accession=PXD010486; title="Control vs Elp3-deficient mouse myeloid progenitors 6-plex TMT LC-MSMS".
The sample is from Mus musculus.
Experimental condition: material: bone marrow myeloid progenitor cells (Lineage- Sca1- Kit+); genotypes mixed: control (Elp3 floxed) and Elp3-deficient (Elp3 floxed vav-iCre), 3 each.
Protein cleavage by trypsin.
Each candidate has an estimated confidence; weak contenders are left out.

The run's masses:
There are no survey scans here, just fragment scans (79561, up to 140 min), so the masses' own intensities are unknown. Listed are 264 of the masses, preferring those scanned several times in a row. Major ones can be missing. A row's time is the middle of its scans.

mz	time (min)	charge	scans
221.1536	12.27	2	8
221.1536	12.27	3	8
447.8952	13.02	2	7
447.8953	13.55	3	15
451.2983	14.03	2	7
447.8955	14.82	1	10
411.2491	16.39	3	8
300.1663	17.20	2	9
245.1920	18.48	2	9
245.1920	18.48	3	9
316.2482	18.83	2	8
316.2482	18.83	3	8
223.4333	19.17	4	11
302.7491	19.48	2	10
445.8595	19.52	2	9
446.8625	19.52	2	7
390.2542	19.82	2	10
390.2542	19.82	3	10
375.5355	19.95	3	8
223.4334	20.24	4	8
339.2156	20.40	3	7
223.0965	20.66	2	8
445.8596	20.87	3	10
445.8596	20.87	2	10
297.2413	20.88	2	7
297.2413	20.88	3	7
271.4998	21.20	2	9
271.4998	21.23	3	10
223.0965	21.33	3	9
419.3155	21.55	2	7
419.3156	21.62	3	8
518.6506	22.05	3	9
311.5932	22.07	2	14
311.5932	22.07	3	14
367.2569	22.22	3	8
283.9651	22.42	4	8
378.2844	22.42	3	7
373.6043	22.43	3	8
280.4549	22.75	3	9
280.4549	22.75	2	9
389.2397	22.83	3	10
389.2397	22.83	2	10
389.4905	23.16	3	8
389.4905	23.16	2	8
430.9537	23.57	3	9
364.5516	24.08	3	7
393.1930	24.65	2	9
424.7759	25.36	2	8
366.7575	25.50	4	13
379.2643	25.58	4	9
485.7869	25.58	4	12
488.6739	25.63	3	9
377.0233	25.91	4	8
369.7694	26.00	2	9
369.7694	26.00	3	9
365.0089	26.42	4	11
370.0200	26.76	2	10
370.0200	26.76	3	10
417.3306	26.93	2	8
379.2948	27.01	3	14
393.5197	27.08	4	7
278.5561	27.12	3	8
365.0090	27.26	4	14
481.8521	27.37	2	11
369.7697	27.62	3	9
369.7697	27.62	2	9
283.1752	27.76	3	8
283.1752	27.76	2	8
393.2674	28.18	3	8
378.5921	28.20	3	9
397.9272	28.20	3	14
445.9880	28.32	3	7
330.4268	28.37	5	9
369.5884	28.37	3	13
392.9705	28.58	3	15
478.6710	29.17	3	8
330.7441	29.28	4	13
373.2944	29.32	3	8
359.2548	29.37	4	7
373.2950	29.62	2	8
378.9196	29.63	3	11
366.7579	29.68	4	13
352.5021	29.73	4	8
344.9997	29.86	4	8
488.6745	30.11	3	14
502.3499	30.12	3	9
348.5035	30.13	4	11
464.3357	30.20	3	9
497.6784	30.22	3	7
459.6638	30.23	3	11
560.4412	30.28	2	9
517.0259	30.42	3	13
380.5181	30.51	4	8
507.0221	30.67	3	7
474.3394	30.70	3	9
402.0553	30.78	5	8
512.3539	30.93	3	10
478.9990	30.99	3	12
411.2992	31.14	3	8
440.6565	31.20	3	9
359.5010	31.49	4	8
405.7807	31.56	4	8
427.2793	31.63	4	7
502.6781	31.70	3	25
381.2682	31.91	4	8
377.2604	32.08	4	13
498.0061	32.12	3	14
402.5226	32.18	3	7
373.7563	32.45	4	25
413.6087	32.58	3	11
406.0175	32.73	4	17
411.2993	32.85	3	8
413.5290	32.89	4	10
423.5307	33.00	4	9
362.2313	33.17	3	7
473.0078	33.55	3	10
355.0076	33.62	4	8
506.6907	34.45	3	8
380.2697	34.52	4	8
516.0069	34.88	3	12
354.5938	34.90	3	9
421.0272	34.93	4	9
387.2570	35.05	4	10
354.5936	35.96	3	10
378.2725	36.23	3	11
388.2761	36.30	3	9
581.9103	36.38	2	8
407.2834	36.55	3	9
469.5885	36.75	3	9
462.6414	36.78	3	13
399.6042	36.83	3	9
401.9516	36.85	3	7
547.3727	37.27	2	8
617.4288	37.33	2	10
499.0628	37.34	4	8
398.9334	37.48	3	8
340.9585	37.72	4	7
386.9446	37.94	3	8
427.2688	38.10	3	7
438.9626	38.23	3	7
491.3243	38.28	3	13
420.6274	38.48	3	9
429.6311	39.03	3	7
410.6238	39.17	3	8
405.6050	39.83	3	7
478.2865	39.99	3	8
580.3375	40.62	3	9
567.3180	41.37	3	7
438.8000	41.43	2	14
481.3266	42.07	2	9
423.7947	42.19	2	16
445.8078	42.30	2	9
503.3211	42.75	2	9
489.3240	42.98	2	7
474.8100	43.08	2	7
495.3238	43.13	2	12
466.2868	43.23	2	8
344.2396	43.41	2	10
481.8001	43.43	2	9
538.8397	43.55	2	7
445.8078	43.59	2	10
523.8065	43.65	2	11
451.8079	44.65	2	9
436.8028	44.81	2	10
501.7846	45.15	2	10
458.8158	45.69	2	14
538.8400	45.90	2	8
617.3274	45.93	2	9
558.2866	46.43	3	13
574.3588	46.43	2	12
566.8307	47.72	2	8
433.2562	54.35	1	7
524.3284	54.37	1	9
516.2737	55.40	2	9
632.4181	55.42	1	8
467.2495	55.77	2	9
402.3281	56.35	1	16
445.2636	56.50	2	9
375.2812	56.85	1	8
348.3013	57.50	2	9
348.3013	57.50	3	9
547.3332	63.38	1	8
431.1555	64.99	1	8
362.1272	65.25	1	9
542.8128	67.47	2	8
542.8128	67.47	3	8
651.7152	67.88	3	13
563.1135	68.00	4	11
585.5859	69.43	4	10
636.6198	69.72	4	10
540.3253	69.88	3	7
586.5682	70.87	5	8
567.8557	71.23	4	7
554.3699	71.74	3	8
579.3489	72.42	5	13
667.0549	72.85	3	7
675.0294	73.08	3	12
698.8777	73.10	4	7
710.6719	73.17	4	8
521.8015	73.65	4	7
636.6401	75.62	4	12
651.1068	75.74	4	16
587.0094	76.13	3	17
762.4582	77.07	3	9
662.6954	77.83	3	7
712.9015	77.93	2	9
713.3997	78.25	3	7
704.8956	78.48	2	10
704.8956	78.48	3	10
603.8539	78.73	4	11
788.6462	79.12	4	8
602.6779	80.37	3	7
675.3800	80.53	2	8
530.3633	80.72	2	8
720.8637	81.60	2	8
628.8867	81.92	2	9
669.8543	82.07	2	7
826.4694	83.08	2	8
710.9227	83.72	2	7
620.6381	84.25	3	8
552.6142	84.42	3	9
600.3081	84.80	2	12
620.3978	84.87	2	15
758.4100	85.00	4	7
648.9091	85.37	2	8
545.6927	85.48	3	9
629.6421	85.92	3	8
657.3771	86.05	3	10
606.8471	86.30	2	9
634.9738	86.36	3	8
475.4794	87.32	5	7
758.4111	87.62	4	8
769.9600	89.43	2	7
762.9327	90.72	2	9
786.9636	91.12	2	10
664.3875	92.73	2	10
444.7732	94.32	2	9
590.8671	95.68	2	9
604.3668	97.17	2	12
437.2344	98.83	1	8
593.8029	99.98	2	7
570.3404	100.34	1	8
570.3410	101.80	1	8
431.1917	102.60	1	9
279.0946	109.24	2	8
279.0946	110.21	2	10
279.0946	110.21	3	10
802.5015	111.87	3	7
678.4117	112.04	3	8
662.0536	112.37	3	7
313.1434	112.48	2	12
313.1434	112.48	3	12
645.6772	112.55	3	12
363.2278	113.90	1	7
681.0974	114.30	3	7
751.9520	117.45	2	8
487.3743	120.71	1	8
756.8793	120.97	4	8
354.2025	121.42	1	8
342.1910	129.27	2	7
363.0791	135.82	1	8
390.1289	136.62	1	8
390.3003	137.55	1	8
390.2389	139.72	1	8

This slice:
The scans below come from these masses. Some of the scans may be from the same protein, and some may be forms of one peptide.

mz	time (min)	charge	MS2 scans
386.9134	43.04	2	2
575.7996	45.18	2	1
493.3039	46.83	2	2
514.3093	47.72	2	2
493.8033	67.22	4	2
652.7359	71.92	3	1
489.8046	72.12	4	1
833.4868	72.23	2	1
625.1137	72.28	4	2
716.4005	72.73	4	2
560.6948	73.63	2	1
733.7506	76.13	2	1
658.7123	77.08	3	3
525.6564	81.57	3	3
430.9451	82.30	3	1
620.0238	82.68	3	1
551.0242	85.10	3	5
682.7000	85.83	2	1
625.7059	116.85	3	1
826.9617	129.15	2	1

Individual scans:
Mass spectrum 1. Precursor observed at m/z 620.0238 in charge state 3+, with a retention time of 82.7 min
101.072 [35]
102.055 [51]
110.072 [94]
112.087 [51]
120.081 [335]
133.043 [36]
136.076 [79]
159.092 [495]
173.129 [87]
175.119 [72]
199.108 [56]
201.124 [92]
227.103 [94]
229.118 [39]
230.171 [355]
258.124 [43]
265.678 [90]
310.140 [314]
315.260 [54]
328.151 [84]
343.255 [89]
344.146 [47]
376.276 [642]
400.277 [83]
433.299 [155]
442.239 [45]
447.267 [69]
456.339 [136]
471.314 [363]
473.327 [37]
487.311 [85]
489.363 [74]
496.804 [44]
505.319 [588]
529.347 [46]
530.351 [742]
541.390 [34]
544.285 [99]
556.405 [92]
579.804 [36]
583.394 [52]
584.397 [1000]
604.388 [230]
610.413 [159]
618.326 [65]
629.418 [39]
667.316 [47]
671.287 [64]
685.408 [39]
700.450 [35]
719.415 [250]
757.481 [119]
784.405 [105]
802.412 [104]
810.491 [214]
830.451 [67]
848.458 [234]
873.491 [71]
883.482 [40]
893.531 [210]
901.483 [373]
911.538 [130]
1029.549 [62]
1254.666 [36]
Sequence: (tmt)-GIALPETVEDVEK(tmt)
Estimated probability: 0.99
Runners-up: nothing close
Protein: Solute carrier family 22 member 3 (Slc22a3, Q9WTW5)
Assigned peaks: 102.055 immonium E; 173.129 int TV-CO; 199.108 int PE-CO; 201.124 int TV; 227.103 int PE; 229.118 int VE; 230.171 intact tag; 310.140 int PET-H2O; 328.151 int PET; 344.146 int VED; 376.276 y1; 400.277 b2; 471.314 b3; 487.311 y2-H2O; 505.319 y2; 556.405 a4; 584.397 b4; 604.388 y3; 671.287 int PETVED; 719.415 y4; 810.491 b6; 830.451 y5-H2O; 848.458 y5; 893.531 b7-H2O; 911.538 b7

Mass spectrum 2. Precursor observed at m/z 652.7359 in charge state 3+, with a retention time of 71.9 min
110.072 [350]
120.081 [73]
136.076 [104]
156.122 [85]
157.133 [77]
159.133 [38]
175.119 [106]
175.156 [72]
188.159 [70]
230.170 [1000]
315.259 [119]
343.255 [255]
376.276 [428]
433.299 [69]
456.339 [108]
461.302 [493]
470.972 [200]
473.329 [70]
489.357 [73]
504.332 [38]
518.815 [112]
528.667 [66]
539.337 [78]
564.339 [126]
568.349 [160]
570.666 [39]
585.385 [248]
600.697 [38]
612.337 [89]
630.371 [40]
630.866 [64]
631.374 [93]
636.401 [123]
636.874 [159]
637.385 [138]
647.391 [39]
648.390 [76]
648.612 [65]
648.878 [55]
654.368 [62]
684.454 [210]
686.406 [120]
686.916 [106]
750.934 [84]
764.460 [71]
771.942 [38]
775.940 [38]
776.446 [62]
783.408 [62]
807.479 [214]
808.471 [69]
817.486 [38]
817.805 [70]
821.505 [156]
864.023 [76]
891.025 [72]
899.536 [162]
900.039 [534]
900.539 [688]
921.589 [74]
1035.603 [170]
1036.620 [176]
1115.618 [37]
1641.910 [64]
Sequence: (tmt)-ILEVHVDK(tmt)GMK(tmt)
Estimated probability: 0.99
Runners-up: nothing close
Protein: DnaJ homolog subfamily A member 2 (Dnaja2, Q9QYJ0)
Assigned peaks: 110.072 immonium H; 230.170 intact tag; 315.259 a1; 343.255 b1; 376.276 y1; 456.339 b2; 461.302 y4++; 518.815 y5++; 564.339 y3; 568.349 y6++; 585.385 b3; 636.874 y7++; 684.454 b4; 686.406 y8++; 750.934 y9++; 807.479 y10++; 821.505 b5; 921.589 y4; 1035.603 b7; 1036.620 y5

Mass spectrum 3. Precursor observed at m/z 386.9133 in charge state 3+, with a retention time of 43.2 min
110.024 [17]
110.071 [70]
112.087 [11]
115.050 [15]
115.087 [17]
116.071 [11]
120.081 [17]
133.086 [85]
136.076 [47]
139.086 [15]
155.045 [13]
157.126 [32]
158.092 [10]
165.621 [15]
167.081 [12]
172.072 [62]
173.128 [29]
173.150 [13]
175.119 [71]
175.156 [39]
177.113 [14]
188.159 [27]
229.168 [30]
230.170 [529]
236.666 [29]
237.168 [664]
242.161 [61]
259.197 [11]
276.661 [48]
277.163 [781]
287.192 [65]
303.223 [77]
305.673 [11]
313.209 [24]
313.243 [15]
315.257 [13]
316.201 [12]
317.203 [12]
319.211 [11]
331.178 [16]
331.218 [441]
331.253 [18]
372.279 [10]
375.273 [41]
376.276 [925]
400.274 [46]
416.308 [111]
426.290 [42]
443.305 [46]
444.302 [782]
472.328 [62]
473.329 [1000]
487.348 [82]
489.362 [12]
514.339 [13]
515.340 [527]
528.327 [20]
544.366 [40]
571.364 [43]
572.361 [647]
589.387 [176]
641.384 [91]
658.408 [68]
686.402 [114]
Sequence: (tmt)-TLAGNPK(tmt)
Estimated probability: 0.98
Runners-up: nothing close
Protein: SH3 domain-binding glutamic acid-rich-like protein 3 (Sh3bgrl3, Q91VW3)
Assigned peaks: 172.072 int GN; 230.170 intact tag; 237.168 y2++; 303.223 a1; 331.218 b1; 376.276 y1; 416.308 a2; 426.290 b2-H2O; 444.302 b2; 473.329 y2; 487.348 a3; 515.340 b3; 544.366 a4; 572.361 b4; 658.408 a5; 686.402 b5

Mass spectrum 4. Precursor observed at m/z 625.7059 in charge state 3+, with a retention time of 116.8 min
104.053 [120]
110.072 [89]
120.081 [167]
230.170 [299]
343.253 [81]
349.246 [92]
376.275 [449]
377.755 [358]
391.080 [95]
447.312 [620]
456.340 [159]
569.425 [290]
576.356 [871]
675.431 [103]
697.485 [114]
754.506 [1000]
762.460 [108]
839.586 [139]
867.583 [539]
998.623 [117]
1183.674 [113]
Sequence: (tmt)-LLLQGLMDSVEAK(tmt)
Estimated probability: 0.99
Runners-up: nothing close
Protein: Proteasome adapter and scaffold protein ECM29 (Ecpas, Q6PDI5)
Assigned peaks: 104.053 immonium M; 230.170 intact tag; 343.253 b1; 376.275 y1; 447.312 y2; 456.340 b2; 569.425 b3; 576.356 y3; 675.431 y4; 697.485 b4; 754.506 b5; 762.460 y5; 867.583 b6; 998.623 b7; 1183.674 b9-NH3

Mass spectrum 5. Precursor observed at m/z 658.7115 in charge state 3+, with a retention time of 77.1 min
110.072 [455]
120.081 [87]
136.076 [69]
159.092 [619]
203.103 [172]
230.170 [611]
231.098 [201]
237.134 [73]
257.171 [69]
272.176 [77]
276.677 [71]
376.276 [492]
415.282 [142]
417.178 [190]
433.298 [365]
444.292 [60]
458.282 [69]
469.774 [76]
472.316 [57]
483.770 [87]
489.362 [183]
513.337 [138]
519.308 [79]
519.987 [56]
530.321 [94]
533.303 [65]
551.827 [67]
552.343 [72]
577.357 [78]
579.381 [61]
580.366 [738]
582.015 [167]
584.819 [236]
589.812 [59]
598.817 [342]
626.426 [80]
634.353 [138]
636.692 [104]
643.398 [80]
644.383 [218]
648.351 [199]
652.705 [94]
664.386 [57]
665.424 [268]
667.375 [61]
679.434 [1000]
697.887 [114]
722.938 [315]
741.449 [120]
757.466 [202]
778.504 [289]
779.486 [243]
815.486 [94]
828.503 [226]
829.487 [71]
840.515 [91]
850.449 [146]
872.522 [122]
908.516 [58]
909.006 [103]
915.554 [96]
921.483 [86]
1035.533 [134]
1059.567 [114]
Sequence: (tmt)-TVFSADANVVDLHK(tmt)
Estimated probability: 0.90
Runners-up: nothing close
Protein: DNA replication complex GINS protein PSF3 (Gins3, Q9CY94)
Assigned peaks: 110.072 immonium H; 120.081 immonium F; 230.170 intact tag; 257.171 y2++; 376.276 y1; 513.337 y2; 577.357 b3; 626.426 y3; 652.705 precursor-H2O+++; 664.386 b4; 741.449 y4; 840.515 y5; 850.449 b6; 921.483 b7; 1035.533 b8

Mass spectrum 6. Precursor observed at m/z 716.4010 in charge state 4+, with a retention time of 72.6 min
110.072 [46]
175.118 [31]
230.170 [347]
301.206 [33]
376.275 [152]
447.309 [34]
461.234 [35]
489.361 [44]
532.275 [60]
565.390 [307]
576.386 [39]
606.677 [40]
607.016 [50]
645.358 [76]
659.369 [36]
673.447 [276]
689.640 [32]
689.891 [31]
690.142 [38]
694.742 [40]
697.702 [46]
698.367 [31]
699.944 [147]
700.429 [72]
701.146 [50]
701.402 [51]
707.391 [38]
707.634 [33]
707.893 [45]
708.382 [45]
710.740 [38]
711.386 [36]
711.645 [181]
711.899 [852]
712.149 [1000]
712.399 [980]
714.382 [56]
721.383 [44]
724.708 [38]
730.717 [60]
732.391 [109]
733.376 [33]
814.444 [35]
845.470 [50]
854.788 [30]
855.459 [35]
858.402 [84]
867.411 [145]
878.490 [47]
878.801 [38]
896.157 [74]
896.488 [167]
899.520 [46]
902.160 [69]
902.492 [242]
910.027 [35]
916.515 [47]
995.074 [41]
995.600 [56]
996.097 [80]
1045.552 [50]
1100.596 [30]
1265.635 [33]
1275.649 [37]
Sequence: (tmt)-AC(cam)ALSIAESC(cam)RP(ox)GDK(tmt)VPSIK(tmt)
Estimated probability: 0.50
Runners-up: nothing close
Protein: Succinate dehydrogenase [ubiquinone] flavoprotein subunit, mitochondrial (Sdha, Q8K2B3), if the peptide is right
Assigned peaks: 230.170 intact tag; 301.206 b1; 376.275 y1; 461.234 b2; 489.361 y2; 532.275 b3; 565.390 y6++; 576.386 y3; 606.677 y12+++; 607.016 y12+++ isotope; 645.358 b4; 673.447 y4; 697.702 b15+++; 711.899 precursor-H2O++++; 712.149 precursor-NH3++++; 712.399 precursor-NH3++++ isotope; 714.382 b5-H2O; 730.717 b16+++; 732.391 b5; 845.470 b6; 854.788 y19+++; 858.402 b14-H2O++; 867.411 b14++; 916.515 b7; 1045.552 b8; 1100.596 y16-H2O++

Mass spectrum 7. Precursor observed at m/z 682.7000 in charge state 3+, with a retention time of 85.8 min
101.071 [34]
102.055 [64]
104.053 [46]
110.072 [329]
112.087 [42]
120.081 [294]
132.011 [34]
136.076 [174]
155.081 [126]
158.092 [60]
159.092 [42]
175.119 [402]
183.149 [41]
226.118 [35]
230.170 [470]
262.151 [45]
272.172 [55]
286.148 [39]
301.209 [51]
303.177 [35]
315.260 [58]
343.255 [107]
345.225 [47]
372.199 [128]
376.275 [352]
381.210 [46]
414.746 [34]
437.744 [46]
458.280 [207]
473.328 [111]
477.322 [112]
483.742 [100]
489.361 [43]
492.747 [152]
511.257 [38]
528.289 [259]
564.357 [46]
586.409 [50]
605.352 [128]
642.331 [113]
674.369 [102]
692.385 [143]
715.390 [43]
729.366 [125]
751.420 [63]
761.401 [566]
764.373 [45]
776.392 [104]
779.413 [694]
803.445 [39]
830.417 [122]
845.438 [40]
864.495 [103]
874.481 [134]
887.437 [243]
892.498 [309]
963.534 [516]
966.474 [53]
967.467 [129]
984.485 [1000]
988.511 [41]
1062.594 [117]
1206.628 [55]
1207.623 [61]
Sequence: (tmt)-IDFSSIAVPGTSNPQQR
Estimated probability: 0.99
Runners-up: nothing close
Protein: Protein DDI1 homolog 2 (Ddi2, A2ADY9)
Assigned peaks: 101.071 immonium Q; 112.087 immonium R-NH3; 120.081 immonium F; 155.081 int PG; 158.092 y1-NH3; 175.119 y1; 226.118 int PQ; 230.170 intact tag; 286.148 y2-NH3; 303.177 y2; 315.260 a1; 343.255 b1; 458.280 b2; 483.742 y9-H2O++; 492.747 y9++; 511.257 y4-NH3; 528.289 y4; 605.352 b3; 642.331 y5; 674.369 b4-H2O; 692.385 b4; 729.366 y6; 751.420 a5; 761.401 b5-H2O; 779.413 b5; 830.417 y7; 874.481 b6-H2O; 887.437 y8; 892.498 b6; 963.534 b7; 966.474 y9-H2O; 967.467 y9-NH3; 984.485 y9; 1062.594 b8

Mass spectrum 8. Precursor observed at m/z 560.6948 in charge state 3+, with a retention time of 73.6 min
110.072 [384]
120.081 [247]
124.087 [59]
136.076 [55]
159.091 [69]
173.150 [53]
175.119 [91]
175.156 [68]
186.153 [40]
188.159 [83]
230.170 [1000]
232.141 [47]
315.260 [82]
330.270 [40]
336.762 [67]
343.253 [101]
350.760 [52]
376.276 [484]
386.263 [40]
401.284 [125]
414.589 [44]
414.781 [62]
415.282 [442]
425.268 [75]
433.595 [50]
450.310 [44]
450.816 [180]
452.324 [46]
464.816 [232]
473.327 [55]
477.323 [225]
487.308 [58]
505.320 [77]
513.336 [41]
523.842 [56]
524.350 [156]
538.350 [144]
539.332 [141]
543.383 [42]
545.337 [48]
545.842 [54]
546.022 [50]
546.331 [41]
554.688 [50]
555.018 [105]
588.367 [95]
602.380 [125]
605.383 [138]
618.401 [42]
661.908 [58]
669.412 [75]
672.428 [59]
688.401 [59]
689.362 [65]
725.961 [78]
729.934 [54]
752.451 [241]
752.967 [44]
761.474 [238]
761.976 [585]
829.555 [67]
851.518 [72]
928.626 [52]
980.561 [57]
Sequence: (tmt)-LK(tmt)EVFQTK(tmt)
Estimated probability: 0.99
Runners-up: nothing close
Protein: Mitotic spindle assembly checkpoint protein MAD1 (Mad1l1, Q9WTX8)
Assigned peaks: 120.081 immonium F; 230.170 intact tag; 315.260 a1; 343.253 b1; 350.760 b2++; 376.276 y1; 415.282 b3++; 464.816 b4++; 477.323 y2; 538.350 b5++; 554.688 precursor-H2O+++; 555.018 precursor-NH3+++; 602.380 b6++; 605.383 y3; 669.412 y7++; 752.451 y4; 829.555 b3; 851.518 y5; 928.626 b4; 980.561 y6

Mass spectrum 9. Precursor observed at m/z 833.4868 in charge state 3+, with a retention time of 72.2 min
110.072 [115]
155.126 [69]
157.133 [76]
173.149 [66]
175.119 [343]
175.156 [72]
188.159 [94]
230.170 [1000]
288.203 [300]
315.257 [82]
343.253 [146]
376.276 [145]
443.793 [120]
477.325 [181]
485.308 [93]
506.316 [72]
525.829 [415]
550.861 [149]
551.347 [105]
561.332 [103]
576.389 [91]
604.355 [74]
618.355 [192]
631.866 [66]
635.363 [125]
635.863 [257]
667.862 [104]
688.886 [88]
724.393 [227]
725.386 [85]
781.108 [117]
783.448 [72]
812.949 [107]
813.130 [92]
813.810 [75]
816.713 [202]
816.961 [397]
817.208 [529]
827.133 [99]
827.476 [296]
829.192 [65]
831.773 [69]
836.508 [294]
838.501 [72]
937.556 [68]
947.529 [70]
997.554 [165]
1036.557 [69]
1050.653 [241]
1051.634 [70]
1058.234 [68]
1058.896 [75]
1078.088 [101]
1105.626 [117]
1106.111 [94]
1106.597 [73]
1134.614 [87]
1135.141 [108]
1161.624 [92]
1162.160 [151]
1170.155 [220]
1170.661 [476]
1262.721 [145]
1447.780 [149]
Sequence: (tmt)-LYEK(tmt)ENPDIYK(tmt)ELR as its M+1 isotope
Estimated probability: 0.90
Runners-up: nothing close
Protein: WW domain-binding protein 11 (Wbp11, Q923D5)
Assigned peaks: 175.119 y1; 230.170 intact tag; 288.203 y2; 315.257 a1; 343.253 b1; 506.316 b2; 525.829 y6++; 561.332 b5++; 618.355 b6++; 631.866 y8++; 635.363 b3; 688.886 y9++; 724.393 b8++; 827.133 precursor-H2O+++; 827.476 precursor-NH3+++; 937.556 y5; 1050.653 y6; 1078.088 y13++; 1105.626 b12++; 1162.160 b13++; 1262.721 y8; 1447.780 b8

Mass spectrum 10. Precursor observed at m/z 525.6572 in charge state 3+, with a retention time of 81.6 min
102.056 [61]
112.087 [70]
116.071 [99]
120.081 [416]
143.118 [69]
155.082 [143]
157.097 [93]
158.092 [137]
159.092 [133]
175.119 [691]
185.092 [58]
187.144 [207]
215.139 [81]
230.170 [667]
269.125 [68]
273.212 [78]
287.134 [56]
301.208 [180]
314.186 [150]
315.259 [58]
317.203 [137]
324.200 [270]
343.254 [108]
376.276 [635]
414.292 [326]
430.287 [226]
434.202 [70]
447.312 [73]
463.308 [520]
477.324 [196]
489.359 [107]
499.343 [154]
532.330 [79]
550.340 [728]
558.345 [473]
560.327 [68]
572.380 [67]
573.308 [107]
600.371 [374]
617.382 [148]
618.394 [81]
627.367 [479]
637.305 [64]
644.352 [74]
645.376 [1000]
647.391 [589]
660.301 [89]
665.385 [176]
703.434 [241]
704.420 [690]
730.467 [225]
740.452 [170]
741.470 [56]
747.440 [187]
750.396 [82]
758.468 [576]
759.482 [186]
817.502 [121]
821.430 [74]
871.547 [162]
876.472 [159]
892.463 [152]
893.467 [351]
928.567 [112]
Sequence: (tmt)-SLQSLLGPSSK(tmt)
Estimated probability: 0.99
Runners-up: nothing close
Protein: Coronin-7 (Coro7, Q9D2V7)
Assigned peaks: 155.082 int GP; 157.097 int PS-CO; 185.092 int PS; 230.170 intact tag; 317.203 b1; 324.200 y4++; 376.276 y1; 430.287 b2; 463.308 y2; 532.330 y3-H2O; 550.340 y3; 558.345 b3; 617.382 a4; 627.367 b4-H2O; 645.376 b4; 647.391 y4; 704.420 y5; 730.467 a5; 740.452 b5-H2O; 758.468 b5; 817.502 y6; 871.547 b6; 928.567 b7

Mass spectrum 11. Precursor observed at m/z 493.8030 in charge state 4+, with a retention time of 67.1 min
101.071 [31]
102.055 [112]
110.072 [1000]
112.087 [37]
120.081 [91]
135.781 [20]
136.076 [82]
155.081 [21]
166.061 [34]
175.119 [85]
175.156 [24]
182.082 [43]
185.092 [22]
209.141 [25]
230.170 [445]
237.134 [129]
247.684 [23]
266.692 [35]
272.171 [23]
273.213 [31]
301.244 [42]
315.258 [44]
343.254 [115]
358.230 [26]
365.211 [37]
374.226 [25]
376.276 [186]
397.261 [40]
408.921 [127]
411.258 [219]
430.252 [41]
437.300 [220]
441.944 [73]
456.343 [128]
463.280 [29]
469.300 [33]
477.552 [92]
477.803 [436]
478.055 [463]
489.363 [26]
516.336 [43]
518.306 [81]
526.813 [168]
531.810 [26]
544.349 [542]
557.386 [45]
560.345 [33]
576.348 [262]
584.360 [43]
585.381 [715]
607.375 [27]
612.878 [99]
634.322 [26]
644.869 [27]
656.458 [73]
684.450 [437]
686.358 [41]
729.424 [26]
Compared with scan 2, this peptide measures about 16.00 Da heavier. Recurring here: scan 2's b1, b2, b3, b4 and y1. Shifted by that mass, divided by the ion's charge: scan 2's y4++ to 469.300, y5++ to 526.813, y6++ to 576.348.
Sequence: (tmt)-ILEVHVDK(tmt)GM(ox)K(tmt)
Estimated probability: 0.99
Runners-up: nothing close
Protein: DnaJ homolog subfamily A member 2 (Dnaja2, Q9QYJ0)
Assigned peaks: 102.055 immonium E; 110.072 immonium H; 209.141 int VH-CO; 230.170 intact tag; 237.134 int VH; 315.258 a1; 343.254 b1; 376.276 y1; 411.258 b5++; 430.252 y7+++; 437.300 y4-CH4SO++; 456.343 b2; 463.280 y8+++; 469.300 y4++; 477.803 precursor-CH4SO++++; 478.055 precursor-CH4SO++++ isotope; 516.336 y3-CH4SO; 518.306 b7++; 526.813 y5++; 544.349 y6-CH4SO++; 557.386 a3; 576.348 y6++; 585.381 b3; 656.458 a4; 684.450 b4

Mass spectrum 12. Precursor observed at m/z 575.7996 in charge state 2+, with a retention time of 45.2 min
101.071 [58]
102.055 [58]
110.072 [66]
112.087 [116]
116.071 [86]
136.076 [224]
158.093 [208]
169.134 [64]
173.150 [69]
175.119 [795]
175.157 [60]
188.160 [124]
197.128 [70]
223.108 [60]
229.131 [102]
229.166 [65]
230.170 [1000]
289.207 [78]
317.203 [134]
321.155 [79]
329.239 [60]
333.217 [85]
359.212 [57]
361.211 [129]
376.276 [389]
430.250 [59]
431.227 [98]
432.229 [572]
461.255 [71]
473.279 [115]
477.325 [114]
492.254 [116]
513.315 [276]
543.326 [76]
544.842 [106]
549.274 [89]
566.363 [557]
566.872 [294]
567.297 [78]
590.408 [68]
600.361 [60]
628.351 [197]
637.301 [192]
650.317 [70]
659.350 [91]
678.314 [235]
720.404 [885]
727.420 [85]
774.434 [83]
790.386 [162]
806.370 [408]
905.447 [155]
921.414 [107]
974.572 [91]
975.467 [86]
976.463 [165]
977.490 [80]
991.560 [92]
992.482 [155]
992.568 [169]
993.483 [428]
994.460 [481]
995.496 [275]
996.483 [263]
Sequence: (tmt)-MMGEQVAR
Estimated probability: 0.99
Runners-up: nothing close
Protein: Prostaglandin reductase 1 (Ptgr1, Q91YR9)
Assigned peaks: 101.071 immonium Q; 102.055 immonium E; 112.087 immonium R-NH3; 158.093 y1-NH3; 175.119 y1; 229.131 y2-NH3; 230.170 intact tag; 333.217 a1; 361.211 b1; 473.279 y4; 492.254 b2; 549.274 b3; 650.317 a4; 659.350 y6; 678.314 b4; 790.386 y7; 806.370 b5; 905.447 b6; 976.463 b7

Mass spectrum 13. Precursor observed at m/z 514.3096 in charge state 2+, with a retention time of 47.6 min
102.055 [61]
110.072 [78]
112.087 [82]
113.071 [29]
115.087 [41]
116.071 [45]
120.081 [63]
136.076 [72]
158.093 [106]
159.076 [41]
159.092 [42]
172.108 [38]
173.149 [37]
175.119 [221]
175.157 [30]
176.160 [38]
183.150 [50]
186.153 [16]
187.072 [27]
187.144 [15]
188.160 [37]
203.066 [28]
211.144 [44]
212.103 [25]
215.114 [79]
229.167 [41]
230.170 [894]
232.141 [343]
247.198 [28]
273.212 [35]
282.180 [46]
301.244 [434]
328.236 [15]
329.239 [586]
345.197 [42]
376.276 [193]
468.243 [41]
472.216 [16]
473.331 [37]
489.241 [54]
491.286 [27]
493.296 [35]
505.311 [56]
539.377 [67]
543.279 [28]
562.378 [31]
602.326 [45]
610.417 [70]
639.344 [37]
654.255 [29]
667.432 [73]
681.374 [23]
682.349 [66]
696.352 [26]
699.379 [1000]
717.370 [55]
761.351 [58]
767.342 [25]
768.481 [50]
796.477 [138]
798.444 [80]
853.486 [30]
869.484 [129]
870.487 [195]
Sequence: (tmt)-VPLAGEGR
Estimated probability: 0.99
Runners-up: nothing close
Protein: Large ribosomal subunit protein bL9m (Mrpl9, Q99N94)
Assigned peaks: 102.055 immonium E; 112.087 immonium R-NH3; 158.093 y1-NH3; 159.076 int GE-CO; 175.119 y1; 183.150 int PL-CO; 187.072 int GE; 211.144 int PL; 215.114 y2-NH3; 230.170 intact tag; 232.141 y2; 282.180 int PLA; 301.244 a1; 329.239 b1; 468.243 int PLAGE; 472.216 y5-NH3; 489.241 y5; 539.377 b3; 602.326 y6; 610.417 b4; 667.432 b5; 681.374 y7-H2O; 682.349 y7-NH3; 699.379 y7; 768.481 a6; 796.477 b6

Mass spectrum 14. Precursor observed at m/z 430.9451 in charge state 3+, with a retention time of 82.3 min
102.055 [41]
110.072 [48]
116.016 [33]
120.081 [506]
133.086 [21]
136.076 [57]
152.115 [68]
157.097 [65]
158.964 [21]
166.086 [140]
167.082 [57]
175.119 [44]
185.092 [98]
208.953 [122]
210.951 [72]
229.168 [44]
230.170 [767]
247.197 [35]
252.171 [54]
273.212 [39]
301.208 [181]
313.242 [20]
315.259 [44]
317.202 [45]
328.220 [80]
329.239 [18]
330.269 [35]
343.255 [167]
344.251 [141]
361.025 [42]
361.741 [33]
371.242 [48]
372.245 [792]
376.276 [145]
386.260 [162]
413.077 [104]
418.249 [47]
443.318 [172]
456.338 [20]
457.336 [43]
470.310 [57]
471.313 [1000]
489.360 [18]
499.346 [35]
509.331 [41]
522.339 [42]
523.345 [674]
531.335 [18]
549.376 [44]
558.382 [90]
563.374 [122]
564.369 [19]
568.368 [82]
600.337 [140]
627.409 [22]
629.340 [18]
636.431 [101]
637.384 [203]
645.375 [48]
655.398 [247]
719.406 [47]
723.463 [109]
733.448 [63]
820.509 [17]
Sequence: (tmt)-AAVPSIK(tmt)F
Estimated probability: 0.99
Runners-up: nothing close
Protein: Phosphoglycerate kinase 1 (Pgk1, P09411)
Assigned peaks: 120.081 immonium F; 157.097 int PS-CO; 166.086 y1; 167.082 int PS-H2O; 185.092 int PS; 230.170 intact tag; 273.212 a1; 301.208 b1; 344.251 a2; 372.245 b2; 443.318 a3; 471.313 b3; 523.345 y2; 558.382 int SIK(tmt); 563.374 b7++; 568.368 b4; 636.431 y3; 637.384 b5-H2O; 655.398 b5; 723.463 y4; 820.509 y5

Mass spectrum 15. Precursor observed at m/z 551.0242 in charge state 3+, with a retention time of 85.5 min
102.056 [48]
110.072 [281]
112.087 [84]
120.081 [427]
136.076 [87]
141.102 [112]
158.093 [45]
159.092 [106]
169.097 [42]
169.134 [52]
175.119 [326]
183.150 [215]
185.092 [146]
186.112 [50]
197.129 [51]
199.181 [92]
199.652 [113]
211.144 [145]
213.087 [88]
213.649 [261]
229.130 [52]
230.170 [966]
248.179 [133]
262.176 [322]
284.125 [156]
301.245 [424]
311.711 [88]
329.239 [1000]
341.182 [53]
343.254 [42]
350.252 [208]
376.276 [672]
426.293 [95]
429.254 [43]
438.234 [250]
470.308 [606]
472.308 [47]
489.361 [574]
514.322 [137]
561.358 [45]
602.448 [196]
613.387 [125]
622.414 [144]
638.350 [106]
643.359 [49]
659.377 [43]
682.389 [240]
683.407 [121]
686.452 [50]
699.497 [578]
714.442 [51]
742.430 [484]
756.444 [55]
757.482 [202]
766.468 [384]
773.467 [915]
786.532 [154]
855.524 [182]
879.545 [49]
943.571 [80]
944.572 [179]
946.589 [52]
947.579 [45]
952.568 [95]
Sequence: no peptide assigned

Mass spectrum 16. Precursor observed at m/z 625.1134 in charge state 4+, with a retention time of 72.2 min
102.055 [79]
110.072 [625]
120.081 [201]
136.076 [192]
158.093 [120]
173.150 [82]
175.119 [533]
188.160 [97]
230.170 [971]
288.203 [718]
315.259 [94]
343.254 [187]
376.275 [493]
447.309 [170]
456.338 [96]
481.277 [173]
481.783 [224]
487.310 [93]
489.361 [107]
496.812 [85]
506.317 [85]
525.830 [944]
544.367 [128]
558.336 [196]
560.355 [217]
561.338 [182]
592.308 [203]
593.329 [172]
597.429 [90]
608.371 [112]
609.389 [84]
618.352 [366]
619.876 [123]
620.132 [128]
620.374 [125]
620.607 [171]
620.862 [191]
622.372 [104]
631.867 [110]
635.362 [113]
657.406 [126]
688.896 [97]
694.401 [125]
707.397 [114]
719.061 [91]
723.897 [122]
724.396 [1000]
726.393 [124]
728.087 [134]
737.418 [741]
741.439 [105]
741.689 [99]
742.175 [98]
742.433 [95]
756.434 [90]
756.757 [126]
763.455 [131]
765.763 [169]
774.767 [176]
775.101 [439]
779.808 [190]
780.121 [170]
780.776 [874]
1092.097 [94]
Sequence: (tmt)-LYEK(tmt)ENPDIYK(tmt)ELR
Estimated probability: 0.99
Runners-up: nothing close
Protein: WW domain-binding protein 11 (Wbp11, Q923D5)
Assigned peaks: 102.055 immonium E; 136.076 immonium Y; 158.093 y1-NH3; 175.119 y1; 230.170 intact tag; 288.203 y2; 315.259 a1; 343.254 b1; 487.310 int EK(tmt); 496.812 b4++; 506.317 b2; 525.830 y6++; 561.338 b5++; 618.352 b6++; 620.607 precursor-H2O++++; 620.862 precursor-NH3++++; 631.867 y8++; 635.362 b3; 688.896 y9++; 694.401 b11+++; 719.061 y13+++; 724.396 b8++; 737.418 b12+++; 763.455 int IYK(tmt)E; 775.101 b13+++

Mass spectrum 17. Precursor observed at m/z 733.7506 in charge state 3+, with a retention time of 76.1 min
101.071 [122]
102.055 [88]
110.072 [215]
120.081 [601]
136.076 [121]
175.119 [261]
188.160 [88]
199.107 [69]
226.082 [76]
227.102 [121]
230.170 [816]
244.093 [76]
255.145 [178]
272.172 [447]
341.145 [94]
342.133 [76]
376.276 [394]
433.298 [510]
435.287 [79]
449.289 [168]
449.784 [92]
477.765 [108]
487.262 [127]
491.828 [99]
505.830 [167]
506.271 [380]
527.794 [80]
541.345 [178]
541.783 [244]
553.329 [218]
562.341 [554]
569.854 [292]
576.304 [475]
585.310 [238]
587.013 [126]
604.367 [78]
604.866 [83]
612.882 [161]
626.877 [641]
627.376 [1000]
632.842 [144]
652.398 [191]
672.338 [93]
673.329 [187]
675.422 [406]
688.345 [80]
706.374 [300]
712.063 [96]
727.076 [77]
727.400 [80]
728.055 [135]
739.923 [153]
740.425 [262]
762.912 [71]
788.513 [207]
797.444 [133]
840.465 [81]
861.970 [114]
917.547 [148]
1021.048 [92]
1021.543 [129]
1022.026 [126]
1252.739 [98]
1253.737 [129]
Sequence: (tmt)-VSHVSTGGGASLELLEGK(tmt)
Estimated probability: 0.99
Runners-up: nothing close
Protein: Phosphoglycerate kinase 1 (Pgk1, P09411) (or a close relative)
Assigned peaks: 102.055 immonium E; 110.072 immonium H; 230.170 intact tag; 376.276 y1; 433.298 y2; 477.765 b8++; 506.271 b9++; 553.329 b3; 562.341 y3; 576.304 b11-H2O++; 585.310 b11++; 632.842 b12-H2O++; 652.398 b4; 675.422 y4; 706.374 b13++; 762.912 b14++; 788.513 y5; 917.547 y6

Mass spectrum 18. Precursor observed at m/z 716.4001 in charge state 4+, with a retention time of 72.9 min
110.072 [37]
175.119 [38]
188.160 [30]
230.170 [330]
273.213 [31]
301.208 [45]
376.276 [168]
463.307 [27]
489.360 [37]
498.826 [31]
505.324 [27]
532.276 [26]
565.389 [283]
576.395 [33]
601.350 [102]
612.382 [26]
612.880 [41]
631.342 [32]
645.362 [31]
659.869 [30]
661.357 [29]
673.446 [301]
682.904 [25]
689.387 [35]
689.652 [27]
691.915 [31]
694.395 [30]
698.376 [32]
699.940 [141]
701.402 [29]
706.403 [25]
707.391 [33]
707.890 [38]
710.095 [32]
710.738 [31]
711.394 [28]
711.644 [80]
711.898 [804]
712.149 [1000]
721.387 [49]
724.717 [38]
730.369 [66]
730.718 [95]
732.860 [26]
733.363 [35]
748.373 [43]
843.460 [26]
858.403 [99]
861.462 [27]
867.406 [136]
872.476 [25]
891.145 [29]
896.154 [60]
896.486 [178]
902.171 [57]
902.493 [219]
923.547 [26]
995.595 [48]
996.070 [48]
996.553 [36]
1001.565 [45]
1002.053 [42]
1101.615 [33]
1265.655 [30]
Sequence: no reliable match

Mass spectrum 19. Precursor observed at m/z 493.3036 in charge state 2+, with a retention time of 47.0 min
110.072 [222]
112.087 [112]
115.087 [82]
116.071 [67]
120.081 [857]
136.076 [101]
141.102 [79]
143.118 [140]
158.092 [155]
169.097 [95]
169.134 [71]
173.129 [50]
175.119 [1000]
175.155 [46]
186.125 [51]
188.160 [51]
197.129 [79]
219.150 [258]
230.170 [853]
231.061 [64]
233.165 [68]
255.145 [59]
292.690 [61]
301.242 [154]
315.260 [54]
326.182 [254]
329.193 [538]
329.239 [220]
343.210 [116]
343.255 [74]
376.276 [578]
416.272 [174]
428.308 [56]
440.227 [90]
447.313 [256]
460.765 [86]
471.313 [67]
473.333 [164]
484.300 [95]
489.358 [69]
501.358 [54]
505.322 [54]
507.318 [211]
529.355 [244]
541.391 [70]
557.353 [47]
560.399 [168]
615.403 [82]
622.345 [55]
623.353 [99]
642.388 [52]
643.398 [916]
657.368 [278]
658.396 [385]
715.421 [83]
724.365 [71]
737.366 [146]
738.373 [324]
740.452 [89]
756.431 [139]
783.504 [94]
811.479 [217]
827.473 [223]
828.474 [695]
Sequence: (tmt)-VSLNPAR
Estimated probability: 0.99
Runners-up: nothing close
Protein: Coronin-7 (Coro7, Q9D2V7)
Assigned peaks: 112.087 immonium R-NH3; 158.092 y1-NH3; 175.119 y1; 230.170 intact tag; 301.242 a1; 326.182 y3-NH3; 329.239 b1; 343.210 y3; 416.272 b2; 440.227 y4-NH3; 484.300 precursor-H2O++; 501.358 a3; 529.355 b3; 615.403 a4; 643.398 b4; 657.368 y6; 740.452 b5

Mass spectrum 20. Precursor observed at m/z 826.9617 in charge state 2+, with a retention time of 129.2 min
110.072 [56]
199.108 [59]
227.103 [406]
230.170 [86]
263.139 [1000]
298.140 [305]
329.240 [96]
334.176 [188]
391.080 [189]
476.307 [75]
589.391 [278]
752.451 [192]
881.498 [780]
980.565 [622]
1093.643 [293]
Sequence: (tmt)-VFLYEVLPEAPF
Estimated probability: 0.99
Runners-up: nothing close
Protein: Coronin-7 (Coro7, Q9D2V7)
Assigned peaks: 199.108 int PE-CO; 227.103 int PE; 230.170 intact tag; 263.139 y2; 298.140 int PEA; 329.240 b1; 334.176 y3; 476.307 b2; 589.391 b3; 752.451 b4; 881.498 b5; 980.565 b6; 1093.643 b7

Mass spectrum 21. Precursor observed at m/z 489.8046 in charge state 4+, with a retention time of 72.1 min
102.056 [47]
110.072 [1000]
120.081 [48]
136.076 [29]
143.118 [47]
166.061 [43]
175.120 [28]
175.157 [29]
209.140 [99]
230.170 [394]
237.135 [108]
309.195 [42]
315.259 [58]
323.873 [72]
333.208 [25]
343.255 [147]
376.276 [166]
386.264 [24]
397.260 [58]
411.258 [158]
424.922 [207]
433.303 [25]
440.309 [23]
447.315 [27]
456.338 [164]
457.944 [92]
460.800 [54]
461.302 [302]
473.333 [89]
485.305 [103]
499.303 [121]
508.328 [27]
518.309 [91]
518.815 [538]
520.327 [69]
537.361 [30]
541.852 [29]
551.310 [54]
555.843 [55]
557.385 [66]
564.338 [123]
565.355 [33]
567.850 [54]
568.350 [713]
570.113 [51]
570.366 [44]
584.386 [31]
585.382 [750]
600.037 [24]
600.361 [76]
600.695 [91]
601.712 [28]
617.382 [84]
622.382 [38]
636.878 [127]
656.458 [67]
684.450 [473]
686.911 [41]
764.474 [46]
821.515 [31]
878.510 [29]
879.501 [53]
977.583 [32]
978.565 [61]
Same neutral mass as scan 2, at another charge and at about the same time. Shared peaks include scan 2's b4, b5, y1, y3, y4++, y5++, y6++ and y7++.
Sequence: (tmt)-ILEVHVDK(tmt)GMK(tmt)
Estimated probability: 0.99
Runners-up: nothing close
Protein: DnaJ homolog subfamily A member 2 (Dnaja2, Q9QYJ0)
Assigned peaks: 102.056 immonium E; 110.072 immonium H; 209.140 int VH-CO; 230.170 intact tag; 237.135 int VH; 315.259 a1; 343.255 b1; 376.276 y1; 411.258 b5++; 424.922 y7+++; 456.338 b2; 457.944 y8+++; 461.302 y4++; 485.305 precursor-H2O++++; 518.309 b7++; 518.815 y5++; 557.385 a3; 564.338 y3; 568.350 y6++; 585.382 b3; 636.878 y7++; 656.458 a4; 684.450 b4; 821.515 b5

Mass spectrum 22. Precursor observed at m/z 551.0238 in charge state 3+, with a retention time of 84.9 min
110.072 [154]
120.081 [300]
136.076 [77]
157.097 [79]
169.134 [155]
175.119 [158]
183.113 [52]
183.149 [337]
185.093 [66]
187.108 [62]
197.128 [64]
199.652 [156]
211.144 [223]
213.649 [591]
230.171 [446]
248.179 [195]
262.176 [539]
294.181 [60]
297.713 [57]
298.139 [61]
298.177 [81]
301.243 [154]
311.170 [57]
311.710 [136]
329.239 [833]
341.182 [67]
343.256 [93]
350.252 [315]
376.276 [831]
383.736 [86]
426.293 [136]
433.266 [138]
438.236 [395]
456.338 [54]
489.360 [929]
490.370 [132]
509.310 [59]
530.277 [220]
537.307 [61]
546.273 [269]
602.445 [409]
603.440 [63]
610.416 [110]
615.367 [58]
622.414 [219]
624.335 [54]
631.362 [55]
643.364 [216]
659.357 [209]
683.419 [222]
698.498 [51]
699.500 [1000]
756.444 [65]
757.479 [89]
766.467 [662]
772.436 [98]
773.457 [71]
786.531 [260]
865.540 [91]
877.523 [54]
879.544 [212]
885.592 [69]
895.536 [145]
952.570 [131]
Sequence: no peptide assigned

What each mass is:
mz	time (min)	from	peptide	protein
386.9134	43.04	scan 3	(tmt)-TLAGNPK(tmt)	Sh3bgrl3
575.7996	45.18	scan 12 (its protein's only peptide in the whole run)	(tmt)-MMGEQVAR	Ptgr1 (rests on one peptide)
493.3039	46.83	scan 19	(tmt)-VSLNPAR	Coro7
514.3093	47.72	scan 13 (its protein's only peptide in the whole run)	(tmt)-VPLAGEGR	Mrpl9 (rests on one peptide)
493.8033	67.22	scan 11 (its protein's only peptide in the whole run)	(tmt)-ILEVHVDK(tmt)GM(ox)K(tmt)	Dnaja2 (rests on one peptide)
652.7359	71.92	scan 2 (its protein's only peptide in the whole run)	(tmt)-ILEVHVDK(tmt)GMK(tmt)	Dnaja2 (rests on one peptide)
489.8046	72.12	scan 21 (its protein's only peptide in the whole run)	(tmt)-ILEVHVDK(tmt)GMK(tmt)	Dnaja2 (rests on one peptide)
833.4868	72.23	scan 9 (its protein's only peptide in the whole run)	(tmt)-LYEK(tmt)ENPDIYK(tmt)ELR as its M+1 isotope	Wbp11 (rests on one peptide)
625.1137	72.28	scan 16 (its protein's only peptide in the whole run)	(tmt)-LYEK(tmt)ENPDIYK(tmt)ELR	Wbp11 (rests on one peptide)
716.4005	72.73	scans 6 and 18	(tmt)-AC(cam)ALSIAESC(cam)RP(ox)GDK(tmt)VPSIK(tmt) (only a guess)	Sdha, if the peptide is right
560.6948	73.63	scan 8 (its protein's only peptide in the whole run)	(tmt)-LK(tmt)EVFQTK(tmt)	Mad1l1 (rests on one peptide)
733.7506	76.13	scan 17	(tmt)-VSHVSTGGGASLELLEGK(tmt)	Pgk1 (or a close relative)
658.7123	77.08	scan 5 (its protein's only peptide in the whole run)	(tmt)-TVFSADANVVDLHK(tmt)	Gins3 (rests on one peptide)
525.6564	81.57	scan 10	(tmt)-SLQSLLGPSSK(tmt)	Coro7
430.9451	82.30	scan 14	(tmt)-AAVPSIK(tmt)F	Pgk1
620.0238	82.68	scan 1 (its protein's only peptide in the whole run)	(tmt)-GIALPETVEDVEK(tmt)	Slc22a3 (rests on one peptide)
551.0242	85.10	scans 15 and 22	no label	-
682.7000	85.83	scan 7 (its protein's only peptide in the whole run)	(tmt)-IDFSSIAVPGTSNPQQR	Ddi2 (rests on one peptide)
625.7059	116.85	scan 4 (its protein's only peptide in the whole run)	(tmt)-LLLQGLMDSVEAK(tmt)	Ecpas (rests on one peptide)
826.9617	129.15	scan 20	(tmt)-VFLYEVLPEAPF	Coro7

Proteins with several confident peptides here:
- Scans 10, 19 and 20: 3 peptides of Coronin-7 (Coro7, Q9D2V7). These scans cover residues 383-389, 459-469 and 752-763 of its 922 residues.
- Scans 14 and 17: 2 peptides of Phosphoglycerate kinase 1 (Pgk1, P09411). These scans cover residues 42-49 and 389-406 of its 417 residues. 1 of the peptides could also come from a close relative.